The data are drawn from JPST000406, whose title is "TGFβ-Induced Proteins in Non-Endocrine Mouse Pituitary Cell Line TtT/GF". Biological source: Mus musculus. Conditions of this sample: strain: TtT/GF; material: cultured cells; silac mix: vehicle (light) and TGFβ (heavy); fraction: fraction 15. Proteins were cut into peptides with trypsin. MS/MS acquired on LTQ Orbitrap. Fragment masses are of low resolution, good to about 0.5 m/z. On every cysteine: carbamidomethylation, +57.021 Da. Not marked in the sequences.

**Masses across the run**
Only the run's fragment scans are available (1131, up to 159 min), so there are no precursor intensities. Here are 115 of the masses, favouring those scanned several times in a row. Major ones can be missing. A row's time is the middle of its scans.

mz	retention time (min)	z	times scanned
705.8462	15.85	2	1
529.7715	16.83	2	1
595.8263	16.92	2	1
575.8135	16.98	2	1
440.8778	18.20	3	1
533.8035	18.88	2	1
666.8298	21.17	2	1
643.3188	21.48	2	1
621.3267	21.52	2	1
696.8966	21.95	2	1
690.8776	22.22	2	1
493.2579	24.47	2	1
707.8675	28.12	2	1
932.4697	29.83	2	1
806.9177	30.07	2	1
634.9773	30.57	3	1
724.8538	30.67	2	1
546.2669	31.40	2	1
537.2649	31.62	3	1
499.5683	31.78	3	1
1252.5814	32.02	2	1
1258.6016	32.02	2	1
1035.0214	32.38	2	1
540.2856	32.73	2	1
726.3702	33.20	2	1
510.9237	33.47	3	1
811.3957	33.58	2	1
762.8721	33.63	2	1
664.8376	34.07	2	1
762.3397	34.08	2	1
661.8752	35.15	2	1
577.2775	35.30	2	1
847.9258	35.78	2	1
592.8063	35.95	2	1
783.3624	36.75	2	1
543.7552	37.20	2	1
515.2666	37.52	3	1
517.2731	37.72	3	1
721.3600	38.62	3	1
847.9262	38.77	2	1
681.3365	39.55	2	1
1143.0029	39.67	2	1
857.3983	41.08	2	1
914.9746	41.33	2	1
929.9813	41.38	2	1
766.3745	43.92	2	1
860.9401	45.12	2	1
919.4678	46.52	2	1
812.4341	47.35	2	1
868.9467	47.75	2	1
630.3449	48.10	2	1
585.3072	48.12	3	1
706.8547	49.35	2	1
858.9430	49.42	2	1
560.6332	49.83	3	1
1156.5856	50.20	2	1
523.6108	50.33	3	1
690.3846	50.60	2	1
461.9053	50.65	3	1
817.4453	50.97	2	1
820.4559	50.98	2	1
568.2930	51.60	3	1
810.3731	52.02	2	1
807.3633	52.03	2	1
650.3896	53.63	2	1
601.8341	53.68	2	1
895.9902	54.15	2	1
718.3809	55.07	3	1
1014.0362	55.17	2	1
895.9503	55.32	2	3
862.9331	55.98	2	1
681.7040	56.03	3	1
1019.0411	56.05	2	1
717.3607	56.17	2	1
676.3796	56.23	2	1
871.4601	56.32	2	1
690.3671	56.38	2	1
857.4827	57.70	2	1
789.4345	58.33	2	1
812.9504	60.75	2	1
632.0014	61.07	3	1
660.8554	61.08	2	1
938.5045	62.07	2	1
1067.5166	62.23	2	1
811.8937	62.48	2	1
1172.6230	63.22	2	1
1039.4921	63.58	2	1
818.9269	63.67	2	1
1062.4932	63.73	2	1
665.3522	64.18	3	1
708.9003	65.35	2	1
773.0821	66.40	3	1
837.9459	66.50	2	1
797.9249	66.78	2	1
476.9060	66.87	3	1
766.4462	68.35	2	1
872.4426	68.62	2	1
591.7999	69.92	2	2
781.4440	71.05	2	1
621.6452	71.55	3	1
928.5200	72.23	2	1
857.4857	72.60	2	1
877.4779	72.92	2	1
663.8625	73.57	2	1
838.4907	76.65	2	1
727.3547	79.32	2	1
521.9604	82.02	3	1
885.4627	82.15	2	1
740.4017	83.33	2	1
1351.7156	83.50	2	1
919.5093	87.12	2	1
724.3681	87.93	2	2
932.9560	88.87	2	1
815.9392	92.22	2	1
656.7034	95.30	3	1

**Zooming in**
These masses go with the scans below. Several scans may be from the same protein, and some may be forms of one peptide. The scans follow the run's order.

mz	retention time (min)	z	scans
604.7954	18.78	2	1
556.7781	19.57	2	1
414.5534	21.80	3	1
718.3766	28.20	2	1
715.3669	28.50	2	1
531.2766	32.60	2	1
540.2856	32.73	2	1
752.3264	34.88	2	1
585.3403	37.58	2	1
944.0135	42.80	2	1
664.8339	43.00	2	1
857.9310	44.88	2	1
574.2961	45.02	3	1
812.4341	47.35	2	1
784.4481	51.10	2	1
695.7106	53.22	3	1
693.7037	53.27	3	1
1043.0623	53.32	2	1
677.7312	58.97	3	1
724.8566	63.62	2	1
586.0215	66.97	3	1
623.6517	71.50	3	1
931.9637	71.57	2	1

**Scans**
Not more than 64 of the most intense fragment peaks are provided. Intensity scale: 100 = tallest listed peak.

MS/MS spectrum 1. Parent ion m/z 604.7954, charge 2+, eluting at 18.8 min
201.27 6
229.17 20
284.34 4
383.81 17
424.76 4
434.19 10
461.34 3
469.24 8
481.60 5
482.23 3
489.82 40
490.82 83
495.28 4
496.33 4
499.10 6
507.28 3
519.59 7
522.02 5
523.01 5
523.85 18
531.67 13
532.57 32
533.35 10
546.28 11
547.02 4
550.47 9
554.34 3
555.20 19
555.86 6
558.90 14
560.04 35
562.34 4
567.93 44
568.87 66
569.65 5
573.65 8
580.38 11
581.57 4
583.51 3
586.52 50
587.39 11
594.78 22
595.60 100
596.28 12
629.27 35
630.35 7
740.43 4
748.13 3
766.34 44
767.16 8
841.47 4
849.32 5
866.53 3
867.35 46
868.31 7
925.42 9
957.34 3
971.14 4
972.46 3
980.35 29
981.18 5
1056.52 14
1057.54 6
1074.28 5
Annotated peaks: y2 = 284.34, y4 = 469.24, y5 = 629.27, y6 = 766.34, y6^2 = 383.81, y7 = 867.35, y7^2 = 434.19, y8 = 980.35, y8^2 = 490.82, y9^2 = 555.20, b2 = 229.17, b5 = 580.38, b6 = 740.43, b8 = 925.42, b9 = 1056.52, y7-H2O = 849.32, y9-H2O^2 = 546.28, b5-H2O = 562.34, parent-H2O^2 = 595.60, b5 iso1 = 581.57, y5 iso1 = 630.35, y6 iso1 = 767.16, y7 iso1 = 868.31, y8 iso1 = 981.18, b9 iso1 = 1057.54
Plausible peptides:
* VEITHCGQMK[Label:13C(6)], 99%

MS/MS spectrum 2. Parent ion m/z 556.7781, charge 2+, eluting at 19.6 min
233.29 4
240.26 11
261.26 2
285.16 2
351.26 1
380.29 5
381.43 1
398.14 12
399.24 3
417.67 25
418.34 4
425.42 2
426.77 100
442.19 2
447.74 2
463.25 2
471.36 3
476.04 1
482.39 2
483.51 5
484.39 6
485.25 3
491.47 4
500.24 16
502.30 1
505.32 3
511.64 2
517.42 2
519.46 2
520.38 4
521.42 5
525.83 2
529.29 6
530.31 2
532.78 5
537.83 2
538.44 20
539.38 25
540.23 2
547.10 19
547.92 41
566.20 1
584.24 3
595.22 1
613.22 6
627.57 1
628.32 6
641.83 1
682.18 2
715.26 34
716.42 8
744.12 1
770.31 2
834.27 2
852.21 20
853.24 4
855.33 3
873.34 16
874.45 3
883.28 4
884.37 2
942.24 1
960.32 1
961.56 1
Annotated peaks: y2 = 240.26, y4 = 529.29, y5 = 628.32, y6 = 715.26, y7 = 852.21, y7^2 = 426.77, y8^2 = 500.24, b3 = 398.14, b5 = 584.24, b7 = 873.34, y7-H2O^2 = 417.67, b3-H2O = 380.29, b7-H2O = 855.33, a2 = 233.29, parent-H2O^2 = 547.92, b3-H2O iso1 = 381.43, b3 iso1 = 399.24, y4 iso1 = 530.31, y6 iso1 = 716.42, y7 iso1 = 853.24, b7 iso1 = 874.45
Plausible peptides:
* LFHSVCESK[Label:13C(6)], 99%

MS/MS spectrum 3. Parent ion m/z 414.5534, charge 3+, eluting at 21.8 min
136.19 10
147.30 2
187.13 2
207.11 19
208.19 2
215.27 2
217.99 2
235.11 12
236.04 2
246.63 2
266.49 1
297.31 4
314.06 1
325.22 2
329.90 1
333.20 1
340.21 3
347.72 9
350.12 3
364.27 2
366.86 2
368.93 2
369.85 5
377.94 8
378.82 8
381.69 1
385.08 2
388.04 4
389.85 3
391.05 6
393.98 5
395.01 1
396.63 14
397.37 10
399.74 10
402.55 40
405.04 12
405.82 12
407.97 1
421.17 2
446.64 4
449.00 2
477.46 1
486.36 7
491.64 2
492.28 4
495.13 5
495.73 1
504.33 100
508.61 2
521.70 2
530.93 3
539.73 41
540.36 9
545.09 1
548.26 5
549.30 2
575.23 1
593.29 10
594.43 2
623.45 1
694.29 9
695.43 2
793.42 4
Annotated peaks: y3 = 391.05, y4 = 492.28, y5 = 593.29, y5^2 = 297.31, y6 = 694.29, y6^2 = 347.72, y7 = 793.42, y7^2 = 397.37, y8^2 = 446.64, y9^2 = 504.33, y10^2 = 539.73, b2 = 235.11, b3 = 350.12, b5 = 548.26, b6^2 = 325.22, a2 = 207.11, a4 = 421.17, b5 iso1 = 549.30, y5 iso1 = 594.43, y6 iso1 = 695.43
Plausible peptides:
* YADVVTTTTHK[Label:13C(6)], 99%

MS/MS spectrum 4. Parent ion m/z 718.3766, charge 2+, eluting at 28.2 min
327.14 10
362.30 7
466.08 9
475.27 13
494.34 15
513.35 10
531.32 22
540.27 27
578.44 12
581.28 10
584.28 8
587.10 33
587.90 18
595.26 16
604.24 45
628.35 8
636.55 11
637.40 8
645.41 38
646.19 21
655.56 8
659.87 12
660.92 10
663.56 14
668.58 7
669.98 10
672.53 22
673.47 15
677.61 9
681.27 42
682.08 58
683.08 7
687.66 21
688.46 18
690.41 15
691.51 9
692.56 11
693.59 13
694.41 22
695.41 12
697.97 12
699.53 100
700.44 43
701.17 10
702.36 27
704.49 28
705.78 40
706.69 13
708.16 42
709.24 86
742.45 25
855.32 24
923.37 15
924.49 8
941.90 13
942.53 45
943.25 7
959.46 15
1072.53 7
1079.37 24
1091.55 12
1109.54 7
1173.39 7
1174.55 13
Annotated peaks: y3 = 327.14, y5 = 513.35, y6 = 584.28, y7 = 655.56, y8 = 742.45, y9 = 855.32, y10 = 942.53, y11^2 = 540.27, y13^2 = 604.24, b5 = 494.34, b6 = 581.28, b7 = 694.41, b10 = 923.37, b12 = 1109.54, b12-H2O = 1091.55, parent-H2O^2 = 709.24, b7 iso1 = 695.41, b10 iso1 = 924.49
Plausible peptides:
* VEGAHSLSAASVSSK[Label:13C(6)], 99%

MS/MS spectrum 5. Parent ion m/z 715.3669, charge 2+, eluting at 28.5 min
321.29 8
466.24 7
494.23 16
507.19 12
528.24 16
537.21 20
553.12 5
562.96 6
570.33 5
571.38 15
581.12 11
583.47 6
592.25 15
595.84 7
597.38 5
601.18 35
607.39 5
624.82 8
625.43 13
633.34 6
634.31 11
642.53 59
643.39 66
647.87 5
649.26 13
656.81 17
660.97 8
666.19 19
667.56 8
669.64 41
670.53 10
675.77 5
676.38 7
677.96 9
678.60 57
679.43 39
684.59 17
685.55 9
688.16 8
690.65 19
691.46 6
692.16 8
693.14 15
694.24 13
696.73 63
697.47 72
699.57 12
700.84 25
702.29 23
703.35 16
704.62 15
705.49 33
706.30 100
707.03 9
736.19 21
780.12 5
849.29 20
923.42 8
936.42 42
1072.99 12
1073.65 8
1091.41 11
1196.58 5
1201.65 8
Compared with scan 4, this peptide measures about 6.02 Da lighter. The peaks in common include that scan's b5, b6 and b10. Moved by the same mass: that scan's y3 to 321.29, y5 to 507.19, y7 to 649.26, y8 to 736.19, y9 to 849.29.
Annotated peaks: y3 = 321.29, y5 = 507.19, y7 = 649.26, y8 = 736.19, y9 = 849.29, y10 = 936.42, y11 = 1073.65, y11^2 = 537.21, y13 = 1201.65, y13^2 = 601.18, b5 = 494.23, b6 = 581.12, b10 = 923.42, b13 = 1196.58, b14^2 = 642.53, b6-H2O = 562.96, b7-H2O = 676.38, b12-H2O = 1091.41, a5 = 466.24, a6 = 553.12, y14^2 or a7 = 666.19, parent-H2O^2 = 706.30
Plausible peptides:
* VEGAHSLSAASVSSK, 99%

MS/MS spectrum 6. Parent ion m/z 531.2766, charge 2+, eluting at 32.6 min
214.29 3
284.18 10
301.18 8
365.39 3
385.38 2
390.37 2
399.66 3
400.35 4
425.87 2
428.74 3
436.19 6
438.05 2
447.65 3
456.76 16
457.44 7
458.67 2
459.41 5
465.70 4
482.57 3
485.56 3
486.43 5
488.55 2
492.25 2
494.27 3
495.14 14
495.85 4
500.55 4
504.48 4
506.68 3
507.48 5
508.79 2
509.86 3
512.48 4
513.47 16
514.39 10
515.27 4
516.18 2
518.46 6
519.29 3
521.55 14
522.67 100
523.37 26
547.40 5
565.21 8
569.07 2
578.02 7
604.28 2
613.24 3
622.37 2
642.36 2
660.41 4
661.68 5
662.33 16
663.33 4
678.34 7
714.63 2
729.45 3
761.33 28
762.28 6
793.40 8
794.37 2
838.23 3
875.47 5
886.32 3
Annotated peaks: y5 = 547.40, y6 = 662.33, y7 = 761.33, y8 = 875.47, b2 = 301.18, b3 = 400.35, b4 = 515.27, b2-NH3 = 284.18, parent-H2O^2 = 522.67, y6 iso1 = 663.33, y7 iso1 = 762.28
Plausible peptides:
* WNVDSVHAK[Label:13C(6)], 98%

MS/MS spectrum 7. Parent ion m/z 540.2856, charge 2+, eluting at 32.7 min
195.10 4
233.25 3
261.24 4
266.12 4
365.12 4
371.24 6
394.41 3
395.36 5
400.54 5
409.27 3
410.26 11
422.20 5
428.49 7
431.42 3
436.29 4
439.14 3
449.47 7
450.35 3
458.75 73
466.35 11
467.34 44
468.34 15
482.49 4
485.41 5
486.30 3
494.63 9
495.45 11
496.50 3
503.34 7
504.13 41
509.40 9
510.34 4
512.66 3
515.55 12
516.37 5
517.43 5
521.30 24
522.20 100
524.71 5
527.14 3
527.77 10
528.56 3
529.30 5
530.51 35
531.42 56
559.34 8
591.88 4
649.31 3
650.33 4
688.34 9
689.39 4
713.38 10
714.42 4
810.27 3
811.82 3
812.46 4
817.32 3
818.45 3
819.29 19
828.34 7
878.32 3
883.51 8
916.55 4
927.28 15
Annotated peaks: y3 = 365.12, y4 = 422.20, y5 = 559.34, y6 = 688.34, y7 = 819.29, y7^2 = 410.26, y8 = 916.55, y8^2 = 458.75, b4 = 521.30, b7 = 828.34, b8 = 927.28, b7-H2O = 810.27, parent-H2O^2 = 531.42, y6 iso1 = 689.39
Plausible peptides:
* YPMEHGIVK[Label:13C(6)], 99%

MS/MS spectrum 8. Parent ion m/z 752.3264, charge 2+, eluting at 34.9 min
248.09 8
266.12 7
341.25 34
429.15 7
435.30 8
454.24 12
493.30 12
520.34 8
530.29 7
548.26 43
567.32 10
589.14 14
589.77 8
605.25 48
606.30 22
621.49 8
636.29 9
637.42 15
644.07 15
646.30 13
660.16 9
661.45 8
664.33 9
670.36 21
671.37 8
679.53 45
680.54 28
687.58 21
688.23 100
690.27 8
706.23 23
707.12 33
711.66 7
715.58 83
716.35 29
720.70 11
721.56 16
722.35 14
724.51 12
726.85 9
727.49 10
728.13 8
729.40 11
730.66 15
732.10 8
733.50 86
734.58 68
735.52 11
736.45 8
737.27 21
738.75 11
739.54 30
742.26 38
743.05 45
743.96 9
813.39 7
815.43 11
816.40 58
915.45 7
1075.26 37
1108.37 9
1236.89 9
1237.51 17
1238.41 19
Annotated peaks: y6 = 816.40, y7 = 915.45, y8 = 1075.26, y9 = 1238.41, b3 = 266.12, b4 = 429.15, b5 = 589.14, b6 = 688.23, b9 = 1108.37, b10 = 1237.51, b3-H2O = 248.09, b6-H2O = 670.36, parent-H2O^2 = 743.05, b6-H2O iso1 = 671.37
Plausible peptides:
* GAHYCVPCYENK[Label:13C(6)], 99%

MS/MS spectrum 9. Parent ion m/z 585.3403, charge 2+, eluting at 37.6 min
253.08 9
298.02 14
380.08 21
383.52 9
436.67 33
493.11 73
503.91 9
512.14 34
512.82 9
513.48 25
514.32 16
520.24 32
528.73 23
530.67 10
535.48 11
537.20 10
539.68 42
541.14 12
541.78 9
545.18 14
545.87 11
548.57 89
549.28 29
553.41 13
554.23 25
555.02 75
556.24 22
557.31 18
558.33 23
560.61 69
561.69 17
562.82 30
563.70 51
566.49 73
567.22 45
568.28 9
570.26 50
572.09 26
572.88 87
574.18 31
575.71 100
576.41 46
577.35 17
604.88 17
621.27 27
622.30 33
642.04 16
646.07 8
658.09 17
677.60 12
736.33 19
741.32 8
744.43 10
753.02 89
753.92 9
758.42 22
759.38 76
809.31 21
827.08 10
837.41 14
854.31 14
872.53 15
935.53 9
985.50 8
Annotated peaks: y5 = 493.11, y6 = 622.30, y7 = 759.38, y8 = 872.53, y8^2 = 436.67, y9 = 985.50, b3 = 298.02, y7-H2O = 741.32, parent-H2O^2 = 576.41
Plausible peptides:
* LALLHEGTGPR[Label:13C(6)], 99%

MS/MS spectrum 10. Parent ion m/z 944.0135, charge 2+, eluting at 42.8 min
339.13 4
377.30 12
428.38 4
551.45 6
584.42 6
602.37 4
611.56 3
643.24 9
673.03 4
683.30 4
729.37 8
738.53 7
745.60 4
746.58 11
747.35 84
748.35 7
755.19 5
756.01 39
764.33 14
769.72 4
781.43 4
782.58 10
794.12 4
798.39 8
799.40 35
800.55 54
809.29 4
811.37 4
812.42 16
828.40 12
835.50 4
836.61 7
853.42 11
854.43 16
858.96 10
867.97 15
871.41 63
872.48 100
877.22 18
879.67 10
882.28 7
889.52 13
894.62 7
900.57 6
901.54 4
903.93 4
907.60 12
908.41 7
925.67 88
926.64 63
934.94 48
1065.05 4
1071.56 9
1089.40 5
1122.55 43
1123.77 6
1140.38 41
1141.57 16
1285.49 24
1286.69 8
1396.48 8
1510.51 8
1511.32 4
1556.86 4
Annotated peaks: y4 = 551.45, y6 = 747.35, y9 = 1089.40, y11 = 1285.49, y11^2 = 643.24, y13 = 1510.51, y13^2 = 756.01, y14^2 = 812.42, y15^2 = 879.67, b3 = 377.30, b5 = 602.37, b7 = 798.39, b10 = 1140.38, b15^2 = 867.97, y6-H2O = 729.37, y9-H2O = 1071.56, b5-H2O = 584.42, b7-NH3 = 781.43, b10-H2O = 1122.55, b14-H2O = 1556.86, parent-H2O^2 = 934.94, y6 iso1 = 748.35, b10 iso1 = 1141.57, y13 iso1 = 1511.32
Plausible peptides:
* EK[Label:13C(6)]LPQPVQVDPVTHCK[Label:13C(6)], 99%

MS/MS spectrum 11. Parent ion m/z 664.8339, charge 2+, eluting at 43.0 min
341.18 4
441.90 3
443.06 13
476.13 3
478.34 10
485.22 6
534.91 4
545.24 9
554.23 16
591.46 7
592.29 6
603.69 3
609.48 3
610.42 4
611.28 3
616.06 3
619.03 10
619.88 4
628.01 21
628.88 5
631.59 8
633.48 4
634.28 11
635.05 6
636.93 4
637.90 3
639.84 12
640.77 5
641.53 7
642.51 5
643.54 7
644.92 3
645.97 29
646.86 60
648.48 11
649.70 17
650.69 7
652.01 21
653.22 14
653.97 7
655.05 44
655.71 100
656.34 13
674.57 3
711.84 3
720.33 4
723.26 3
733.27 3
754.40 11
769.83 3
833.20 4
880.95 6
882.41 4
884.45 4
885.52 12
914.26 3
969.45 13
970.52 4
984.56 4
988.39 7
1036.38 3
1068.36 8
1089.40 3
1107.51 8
Annotated peaks: y3 = 341.18, y4 = 478.34, y6 = 754.40, y7 = 882.41, y8 = 969.45, b8 = 988.39, b9 = 1089.40, b9^2 = 545.24, b6-H2O = 720.33, parent-H2O^2 = 655.71
Plausible peptides:
* EMVSQYLHTSK[Label:13C(6)], 99%

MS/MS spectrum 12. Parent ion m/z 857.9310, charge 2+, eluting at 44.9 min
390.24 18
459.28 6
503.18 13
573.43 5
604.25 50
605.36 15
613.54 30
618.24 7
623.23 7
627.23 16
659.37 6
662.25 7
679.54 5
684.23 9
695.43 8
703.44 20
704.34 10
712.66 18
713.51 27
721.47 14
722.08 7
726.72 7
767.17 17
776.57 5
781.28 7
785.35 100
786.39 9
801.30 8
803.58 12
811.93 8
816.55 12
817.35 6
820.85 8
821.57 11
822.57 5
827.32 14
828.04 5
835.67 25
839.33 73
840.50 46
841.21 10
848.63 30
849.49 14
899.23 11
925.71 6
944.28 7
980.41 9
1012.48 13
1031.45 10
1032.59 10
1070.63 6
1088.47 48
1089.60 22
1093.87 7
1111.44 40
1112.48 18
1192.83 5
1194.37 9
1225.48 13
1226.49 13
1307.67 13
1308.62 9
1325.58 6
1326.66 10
Annotated peaks: y3 = 390.24, y4 = 503.18, y5 = 604.25, y6 = 703.44, y7 = 816.55, y8 = 944.28, y9 = 1031.45, y10 = 1088.47, y11 = 1225.48, y11^2 = 613.54, y13^2 = 721.47, y14^2 = 801.30, b5 = 627.23, b6 = 684.23, b8 = 899.23, b9 = 1012.48, b10 = 1111.44, b12 = 1325.58, y10-H2O = 1070.63, b11-H2O = 1194.37, b12-H2O = 1307.67, parent-H2O^2 = 848.63, y5 iso1 = 605.36, y6 iso1 = 704.34, y10 iso1 = 1089.60, b10 iso1 = 1112.48, b12-H2O iso1 = 1308.62
Plausible peptides:
* LCTDHGSQLVTITNR, 99%

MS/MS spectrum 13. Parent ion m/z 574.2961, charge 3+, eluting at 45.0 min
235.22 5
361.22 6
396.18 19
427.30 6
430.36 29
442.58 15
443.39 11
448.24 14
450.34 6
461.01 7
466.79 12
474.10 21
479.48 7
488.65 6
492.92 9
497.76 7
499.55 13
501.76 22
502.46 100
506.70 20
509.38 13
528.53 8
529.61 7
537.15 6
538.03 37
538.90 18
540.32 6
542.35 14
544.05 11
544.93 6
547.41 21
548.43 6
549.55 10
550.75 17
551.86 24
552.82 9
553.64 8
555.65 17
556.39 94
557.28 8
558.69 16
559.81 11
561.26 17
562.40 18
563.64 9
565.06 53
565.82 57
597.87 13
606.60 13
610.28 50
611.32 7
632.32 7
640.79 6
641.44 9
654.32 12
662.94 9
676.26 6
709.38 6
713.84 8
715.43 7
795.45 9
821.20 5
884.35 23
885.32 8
Against scan 12, the neutral mass is about 6.02 Da heavier. Shifted by that mass: scan 12's y3 to 396.18, y4 to 509.38, y5 to 610.28, y6 to 709.38.
Annotated peaks: y3 = 396.18, y4 = 509.38, y5 = 610.28, y6 = 709.38, b8^2 = 450.34, b9^2 = 506.70, b10^2 = 556.39, b13^2 = 713.84, b9-H2O^2 = 497.76, y5 iso1 = 611.32
Plausible peptides:
* LCTDHGSQLVTITNR[Label:13C(6)], 98%

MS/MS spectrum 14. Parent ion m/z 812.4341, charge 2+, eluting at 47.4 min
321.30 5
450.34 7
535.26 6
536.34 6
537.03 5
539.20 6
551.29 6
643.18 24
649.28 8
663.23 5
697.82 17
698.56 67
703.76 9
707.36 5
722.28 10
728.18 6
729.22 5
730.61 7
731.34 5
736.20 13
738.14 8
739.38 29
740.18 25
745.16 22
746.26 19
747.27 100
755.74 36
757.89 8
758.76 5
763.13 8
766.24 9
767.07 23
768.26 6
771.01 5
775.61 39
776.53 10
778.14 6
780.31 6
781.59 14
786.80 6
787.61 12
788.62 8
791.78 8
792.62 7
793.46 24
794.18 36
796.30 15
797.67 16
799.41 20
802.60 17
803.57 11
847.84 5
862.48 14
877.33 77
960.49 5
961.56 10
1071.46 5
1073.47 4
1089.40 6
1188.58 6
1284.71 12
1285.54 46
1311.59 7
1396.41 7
Compared with scan 10, this peptide measures about 263.16 Da lighter. Shared peaks include scan 10's y4, y6, y9, y11, y11^2 and y13^2. Moved by the same mass, divided by the ion's charge: that scan's b7 to 535.26 (b5 here), b10 to 877.33 (b8 here), b15^2 to 736.20 (b13^2 here).
Annotated peaks: y3 = 450.34, y4 = 551.29, y6 = 747.27, y7 = 862.48, y8 = 961.56, y9 = 1089.40, y10 = 1188.58, y11 = 1285.54, y11^2 = 643.18, y12^2 = 707.36, y13^2 = 755.74, b5 = 535.26, b6 = 663.23, b8 = 877.33, b10 = 1073.47, b12 = 1311.59, b13^2 = 736.20, y9-H2O = 1071.46
Plausible peptides:
* LPQPVQVDPVTHCK[Label:13C(6)], 99%

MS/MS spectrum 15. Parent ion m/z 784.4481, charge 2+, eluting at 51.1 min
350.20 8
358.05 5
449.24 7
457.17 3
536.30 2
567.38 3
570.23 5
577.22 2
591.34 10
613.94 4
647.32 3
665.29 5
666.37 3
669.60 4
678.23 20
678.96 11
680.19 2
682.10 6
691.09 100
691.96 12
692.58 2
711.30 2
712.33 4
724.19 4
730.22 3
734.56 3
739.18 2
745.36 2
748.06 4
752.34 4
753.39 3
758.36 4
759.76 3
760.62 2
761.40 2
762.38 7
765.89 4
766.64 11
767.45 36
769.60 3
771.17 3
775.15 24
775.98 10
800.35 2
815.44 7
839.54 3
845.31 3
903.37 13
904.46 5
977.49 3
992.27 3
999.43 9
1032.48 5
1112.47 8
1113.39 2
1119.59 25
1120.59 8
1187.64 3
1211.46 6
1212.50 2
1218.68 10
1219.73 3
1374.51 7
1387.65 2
Annotated peaks: y5 = 591.34, y8 = 903.37, y9 = 1032.48, y10 = 1119.59, y11 = 1218.68, y12^2 = 678.23, b3 = 350.20, b4 = 449.24, b5 = 536.30, b6 = 665.29, b9 = 977.49, b11 = 1187.64, b13 = 1387.65, b6-H2O = 647.32, b7-NH3 = 762.38, parent-H2O^2 = 775.15, b6 iso1 = 666.37, y8 iso1 = 904.46, y10 iso1 = 1120.59, y11 iso1 = 1219.73
Plausible peptides:
* VLHVSENPTPLTVR[Label:13C(6)], 99%

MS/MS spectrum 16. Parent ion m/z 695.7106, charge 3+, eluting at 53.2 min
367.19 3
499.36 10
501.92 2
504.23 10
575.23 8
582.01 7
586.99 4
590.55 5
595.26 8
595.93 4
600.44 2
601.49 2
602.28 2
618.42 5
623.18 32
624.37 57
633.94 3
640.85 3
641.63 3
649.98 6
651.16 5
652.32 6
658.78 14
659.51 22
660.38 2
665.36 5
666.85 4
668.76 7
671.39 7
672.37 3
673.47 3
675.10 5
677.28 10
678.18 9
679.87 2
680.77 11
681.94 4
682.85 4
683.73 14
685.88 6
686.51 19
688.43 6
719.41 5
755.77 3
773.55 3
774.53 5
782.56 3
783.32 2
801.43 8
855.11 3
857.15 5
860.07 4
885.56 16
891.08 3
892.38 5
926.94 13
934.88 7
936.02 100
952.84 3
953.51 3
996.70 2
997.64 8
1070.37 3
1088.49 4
Annotated peaks: y3 = 367.19, y4 = 504.23, y5 = 575.23, y6 = 688.43, y7 = 801.43, y9 = 997.64, y9^2 = 499.36, y11^2 = 600.44, y13^2 = 719.41, y16^2 = 885.56, y17^2 = 936.02, y17^3 = 624.37, b10 = 1088.49, b16^2 = 860.07, y17-H2O^2 = 926.94
Plausible peptides:
* TITGFQTHTTPVLLAHGER[Label:13C(6)], 99%

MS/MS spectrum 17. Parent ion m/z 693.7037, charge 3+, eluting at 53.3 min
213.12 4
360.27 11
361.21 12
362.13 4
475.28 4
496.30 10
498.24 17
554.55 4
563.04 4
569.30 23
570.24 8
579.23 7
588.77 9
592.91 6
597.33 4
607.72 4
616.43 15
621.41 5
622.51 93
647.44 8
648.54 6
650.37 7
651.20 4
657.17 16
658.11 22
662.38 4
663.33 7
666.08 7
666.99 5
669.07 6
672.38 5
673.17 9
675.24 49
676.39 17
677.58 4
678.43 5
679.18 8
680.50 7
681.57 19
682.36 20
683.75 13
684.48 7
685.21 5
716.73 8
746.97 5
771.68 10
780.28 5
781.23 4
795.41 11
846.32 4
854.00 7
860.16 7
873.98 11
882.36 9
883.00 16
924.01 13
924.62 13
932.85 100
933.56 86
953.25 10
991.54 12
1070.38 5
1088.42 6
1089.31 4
Relative to scan 16, the neutral mass is about 6.02 Da lighter. Shared peaks include scan 16's b10 and b16^2. Shifted by that mass: scan 16's y3 to 361.21, y4 to 498.24, y5 to 569.30, y6 to 682.36, y7 to 795.41.
Annotated peaks: y3 = 361.21, y4 = 498.24, y5 = 569.30, y6 = 682.36, y7 = 795.41, y9 = 991.54, y9^2 = 496.30, y11^2 = 597.33, y12^2 = 666.08, y13^2 = 716.73, y15^2 = 854.00, y16^2 = 882.36, y17^2 = 932.85, y17^3 = 622.51, b10 = 1088.42, b16^2 = 860.16, b18^2 = 953.25, y17-H2O^2 = 924.01, y5 iso1 = 570.24, b10 iso1 = 1089.31
Plausible peptides:
* TITGFQTHTTPVLLAHGER, 99%

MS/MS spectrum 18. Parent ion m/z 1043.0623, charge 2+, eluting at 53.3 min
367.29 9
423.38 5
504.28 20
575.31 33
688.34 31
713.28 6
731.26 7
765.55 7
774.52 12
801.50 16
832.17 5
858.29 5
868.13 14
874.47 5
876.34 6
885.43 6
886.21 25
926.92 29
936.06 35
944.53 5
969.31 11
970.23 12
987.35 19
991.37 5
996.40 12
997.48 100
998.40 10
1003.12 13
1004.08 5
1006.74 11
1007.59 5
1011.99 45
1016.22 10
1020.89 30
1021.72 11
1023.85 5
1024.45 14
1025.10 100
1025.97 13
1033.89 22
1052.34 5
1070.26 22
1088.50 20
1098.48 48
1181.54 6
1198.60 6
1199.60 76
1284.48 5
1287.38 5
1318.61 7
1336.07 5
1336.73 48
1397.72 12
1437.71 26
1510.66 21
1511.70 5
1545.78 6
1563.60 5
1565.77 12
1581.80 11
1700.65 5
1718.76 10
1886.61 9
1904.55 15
The same neutral mass as scan 16, in a different charge state and at about the same time. Recurring here: that scan's y3, y4, y5, y6, y7, y9, y16^2 and y17^2.
Annotated peaks: y3 = 367.29, y4 = 504.28, y5 = 575.31, y6 = 688.34, y7 = 801.50, y9 = 997.48, y10 = 1098.48, y11 = 1199.60, y12 = 1336.73, y13 = 1437.71, y14 = 1565.77, y16^2 = 885.43, y17^2 = 936.06, b8 = 886.21, b9 = 987.35, b10 = 1088.50, b12 = 1284.48, b13 = 1397.72, b14 = 1510.66, b15 = 1581.80, b16 = 1718.76, y11-H2O = 1181.54, y12-H2O = 1318.61, y14-H2O^2 = 774.52, y16-H2O^2 = 876.34, y17-H2O^2 = 926.92, b7-H2O = 731.26, b9-H2O = 969.31, b9-NH3 = 970.23, b10-H2O = 1070.26, b15-H2O = 1563.60, b16-H2O = 1700.65, a8 = 858.29, parent-H2O^2 = 1033.89, y9 iso1 = 998.40, b14 iso1 = 1511.70
Plausible peptides:
* TITGFQTHTTPVLLAHGER[Label:13C(6)], 99%

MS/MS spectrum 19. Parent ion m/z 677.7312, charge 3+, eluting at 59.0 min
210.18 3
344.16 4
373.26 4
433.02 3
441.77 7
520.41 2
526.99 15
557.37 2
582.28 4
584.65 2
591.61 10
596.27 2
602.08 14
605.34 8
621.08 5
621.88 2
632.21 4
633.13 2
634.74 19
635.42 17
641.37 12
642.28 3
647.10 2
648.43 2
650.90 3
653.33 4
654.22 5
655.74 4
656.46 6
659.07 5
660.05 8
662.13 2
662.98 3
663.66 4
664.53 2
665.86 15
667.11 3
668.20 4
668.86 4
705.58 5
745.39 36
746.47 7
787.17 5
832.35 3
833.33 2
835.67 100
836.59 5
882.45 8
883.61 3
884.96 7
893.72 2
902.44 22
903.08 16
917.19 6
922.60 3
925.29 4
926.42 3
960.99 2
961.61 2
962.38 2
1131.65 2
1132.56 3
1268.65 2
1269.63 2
Annotated peaks: y4 = 520.41, y5 = 648.43, y6 = 745.39, y7 = 882.45, y9^2 = 526.99, y10^2 = 591.61, y12^2 = 705.58, y13^2 = 787.17, y14^2 = 835.67, y15^2 = 902.44, y15^3 = 602.08, b2-H2O = 210.18, b3-H2O = 344.16, b5-NH3 = 605.34, b10-H2O = 1131.65, b11-H2O = 1268.65, b11-H2O^2 = 634.74, y6 iso1 = 746.47, y7 iso1 = 883.61
Plausible peptides:
* QVK[Label:13C(6)]PYVEEGLHPQIIIR[Label:13C(6)], 99%

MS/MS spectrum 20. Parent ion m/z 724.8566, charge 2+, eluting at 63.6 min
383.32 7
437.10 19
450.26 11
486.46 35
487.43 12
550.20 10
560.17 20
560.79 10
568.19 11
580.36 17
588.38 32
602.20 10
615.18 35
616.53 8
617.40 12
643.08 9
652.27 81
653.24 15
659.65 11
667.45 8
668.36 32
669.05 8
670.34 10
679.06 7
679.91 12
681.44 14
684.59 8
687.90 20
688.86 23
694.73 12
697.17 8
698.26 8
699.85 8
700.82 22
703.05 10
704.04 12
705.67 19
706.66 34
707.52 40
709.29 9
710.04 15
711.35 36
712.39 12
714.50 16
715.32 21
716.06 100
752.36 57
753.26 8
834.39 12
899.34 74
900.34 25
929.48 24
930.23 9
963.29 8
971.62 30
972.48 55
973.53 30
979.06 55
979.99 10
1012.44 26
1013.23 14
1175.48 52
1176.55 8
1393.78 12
Annotated peaks: y5 = 615.18, y6 = 752.36, y7 = 899.34, y7^2 = 450.26, y8 = 1012.44, y9 = 1175.48, y9^2 = 588.38, y10^2 = 668.36, b3 = 437.10, b4 = 550.20, b5 = 697.17, b6 = 834.39, b7 = 963.29, parent-H2O^2 = 716.06, y6 iso1 = 753.26, y7 iso1 = 900.34, y9 iso1 = 1176.55
Plausible peptides:
* ICYIFHETFGR[Label:13C(6)], 99%

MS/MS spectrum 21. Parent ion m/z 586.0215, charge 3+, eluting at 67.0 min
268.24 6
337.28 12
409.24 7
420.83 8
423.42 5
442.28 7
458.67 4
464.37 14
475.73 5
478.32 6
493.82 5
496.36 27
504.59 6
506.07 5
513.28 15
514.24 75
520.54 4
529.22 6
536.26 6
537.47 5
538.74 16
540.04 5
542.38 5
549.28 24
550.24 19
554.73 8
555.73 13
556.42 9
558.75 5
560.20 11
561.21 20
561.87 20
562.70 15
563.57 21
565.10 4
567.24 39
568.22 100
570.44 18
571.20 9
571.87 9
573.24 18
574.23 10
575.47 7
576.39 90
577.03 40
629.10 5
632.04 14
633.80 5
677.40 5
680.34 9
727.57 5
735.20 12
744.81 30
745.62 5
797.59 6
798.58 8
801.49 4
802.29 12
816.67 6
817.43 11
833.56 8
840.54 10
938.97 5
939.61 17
Annotated peaks: y2 = 268.24, y6 = 680.34, y7 = 817.43, y7^2 = 409.24, y8^2 = 458.67, y14^2 = 797.59, b6 = 727.57, b7 = 840.54, b7^2 = 420.83, b8 = 939.61, b9^2 = 538.74, b11^2 = 632.04, b13^2 = 744.81, y10-H2O^2 = 570.44
Plausible peptides:
* R[Label:13C(6)]PLILQLVHVSPEDK[Label:13C(6)], 99%

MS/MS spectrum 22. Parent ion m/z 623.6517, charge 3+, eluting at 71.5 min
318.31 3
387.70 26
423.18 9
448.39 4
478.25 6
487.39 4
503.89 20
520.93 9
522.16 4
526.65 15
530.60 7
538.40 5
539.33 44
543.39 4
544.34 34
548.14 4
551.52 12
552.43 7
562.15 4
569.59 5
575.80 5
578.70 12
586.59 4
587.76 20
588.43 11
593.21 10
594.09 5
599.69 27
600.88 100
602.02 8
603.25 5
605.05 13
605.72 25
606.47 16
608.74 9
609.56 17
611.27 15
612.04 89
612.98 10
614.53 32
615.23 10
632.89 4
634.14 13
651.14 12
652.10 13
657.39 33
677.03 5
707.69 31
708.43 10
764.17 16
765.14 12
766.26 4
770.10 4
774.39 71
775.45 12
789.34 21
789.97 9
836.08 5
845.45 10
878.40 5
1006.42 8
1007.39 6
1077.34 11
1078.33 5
Annotated peaks: y2 = 318.31, y4 = 562.15, y6 = 774.39, y6^2 = 387.70, y7 = 845.45, y7^2 = 423.18, y8^2 = 487.39, y10^2 = 600.88, y11^2 = 657.39, y12^2 = 707.69, y13^2 = 789.34, b7-H2O = 878.40, b8-H2O = 1006.42, b8-H2O^2 = 503.89, b10-H2O^2 = 587.76, b9-H2O^2 or b4-NH3 = 539.33, y9^2 or y4-H2O = 544.34, y6 iso1 = 775.45, b8-H2O iso1 = 1007.39
Plausible peptides:
* QYYTLLNQAPDMLHR[Label:13C(6)], 99%

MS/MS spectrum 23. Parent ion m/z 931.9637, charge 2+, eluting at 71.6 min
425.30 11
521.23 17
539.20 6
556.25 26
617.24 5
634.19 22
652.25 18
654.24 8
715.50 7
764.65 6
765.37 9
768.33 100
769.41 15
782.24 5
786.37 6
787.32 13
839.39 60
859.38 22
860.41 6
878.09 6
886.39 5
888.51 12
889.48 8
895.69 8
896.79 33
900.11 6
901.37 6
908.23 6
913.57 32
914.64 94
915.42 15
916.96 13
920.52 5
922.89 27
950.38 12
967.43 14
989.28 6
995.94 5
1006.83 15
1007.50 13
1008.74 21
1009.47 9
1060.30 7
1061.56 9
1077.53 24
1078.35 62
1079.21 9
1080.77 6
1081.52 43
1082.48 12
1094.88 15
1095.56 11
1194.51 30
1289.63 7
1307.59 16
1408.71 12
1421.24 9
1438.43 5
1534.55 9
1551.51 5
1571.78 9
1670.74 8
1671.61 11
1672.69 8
Relative to scan 22, the neutral mass is about 6.02 Da lighter. Shifted by that mass, divided by the ion's charge: scan 22's y6 to 768.33, y7 to 839.39, y13^2 to 786.37.
Annotated peaks: y3 = 425.30, y6 = 768.33, y7 = 839.39, y8 = 967.43, y9 = 1081.52, y10 = 1194.51, y12 = 1408.71, y13 = 1571.78, y13^2 = 786.37, b6 = 782.24, b9 = 1095.56, y8-NH3 = 950.38, b5-NH3 = 652.25, b6-NH3 = 765.37, b8-NH3 = 1007.50, b9-H2O = 1077.53, b14-H2O = 1670.74, b4 or y4 = 556.25, b11 or y11 = 1307.59, parent-H2O^2 = 922.89, y6 iso1 = 769.41, y9 iso1 = 1082.48
Plausible peptides:
* QYYTLLNQAPDMLHR, 99%

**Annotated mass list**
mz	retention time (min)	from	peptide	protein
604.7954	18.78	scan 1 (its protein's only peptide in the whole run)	VEITHCGQMK[Label:13C(6)]	Ago2 (rests on one peptide)
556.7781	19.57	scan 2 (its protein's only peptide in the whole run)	LFHSVCESK[Label:13C(6)]	Naa15 (rests on one peptide)
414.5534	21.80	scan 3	YADVVTTTTHK[Label:13C(6)]	Shmt2
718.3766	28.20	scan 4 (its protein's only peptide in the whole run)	VEGAHSLSAASVSSK[Label:13C(6)]	Otud4 (rests on one peptide)
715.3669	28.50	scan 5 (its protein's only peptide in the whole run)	VEGAHSLSAASVSSK	Otud4 (rests on one peptide)
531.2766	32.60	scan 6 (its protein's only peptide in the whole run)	WNVDSVHAK[Label:13C(6)]	Parva (rests on one peptide)
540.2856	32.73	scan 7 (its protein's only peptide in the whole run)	YPMEHGIVK[Label:13C(6)]	Actr1a (rests on one peptide)
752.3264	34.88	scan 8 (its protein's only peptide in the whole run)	GAHYCVPCYENK[Label:13C(6)]	Fhl3 (rests on one peptide)
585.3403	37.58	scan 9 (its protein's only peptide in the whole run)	LALLHEGTGPR[Label:13C(6)]	Smc3 (rests on one peptide)
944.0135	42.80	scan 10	EK[Label:13C(6)]LPQPVQVDPVTHCK[Label:13C(6)]	Itgb1
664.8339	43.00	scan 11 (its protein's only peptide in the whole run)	EMVSQYLHTSK[Label:13C(6)]	Diaph1 (rests on one peptide)
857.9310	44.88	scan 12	LCTDHGSQLVTITNR	Mrc2
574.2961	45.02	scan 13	LCTDHGSQLVTITNR[Label:13C(6)]	Mrc2
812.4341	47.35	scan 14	LPQPVQVDPVTHCK[Label:13C(6)]	Itgb1
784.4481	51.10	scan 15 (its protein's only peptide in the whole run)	VLHVSENPTPLTVR[Label:13C(6)]	Lrrc47 (rests on one peptide)
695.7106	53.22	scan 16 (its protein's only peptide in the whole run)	TITGFQTHTTPVLLAHGER[Label:13C(6)]	Psmd2 (rests on one peptide)
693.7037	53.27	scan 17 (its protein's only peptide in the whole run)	TITGFQTHTTPVLLAHGER	Psmd2 (rests on one peptide)
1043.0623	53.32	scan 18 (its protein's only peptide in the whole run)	TITGFQTHTTPVLLAHGER[Label:13C(6)]	Psmd2 (rests on one peptide)
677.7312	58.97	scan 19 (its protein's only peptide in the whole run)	QVK[Label:13C(6)]PYVEEGLHPQIIIR[Label:13C(6)]	Cct7 (rests on one peptide)
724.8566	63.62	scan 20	ICYIFHETFGR[Label:13C(6)]	Dnm1l
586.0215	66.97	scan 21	R[Label:13C(6)]PLILQLVHVSPEDK[Label:13C(6)]	Dnm1l
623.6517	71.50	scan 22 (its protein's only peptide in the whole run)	QYYTLLNQAPDMLHR[Label:13C(6)]	G3bp1 (rests on one peptide)
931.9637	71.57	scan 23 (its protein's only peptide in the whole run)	QYYTLLNQAPDMLHR	G3bp1 (rests on one peptide)

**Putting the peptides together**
- Scans 10 and 14: 2 peptides of Integrin beta-1 (Itgb1, P09055). These scans cover residues 677-692 of its 798 residues.
- Scans 20 and 21: 2 peptides of Dynamin-1-like protein (Dnm1l, Q8K1M6). These scans cover residues 61-75 and 366-376 of its 736 residues.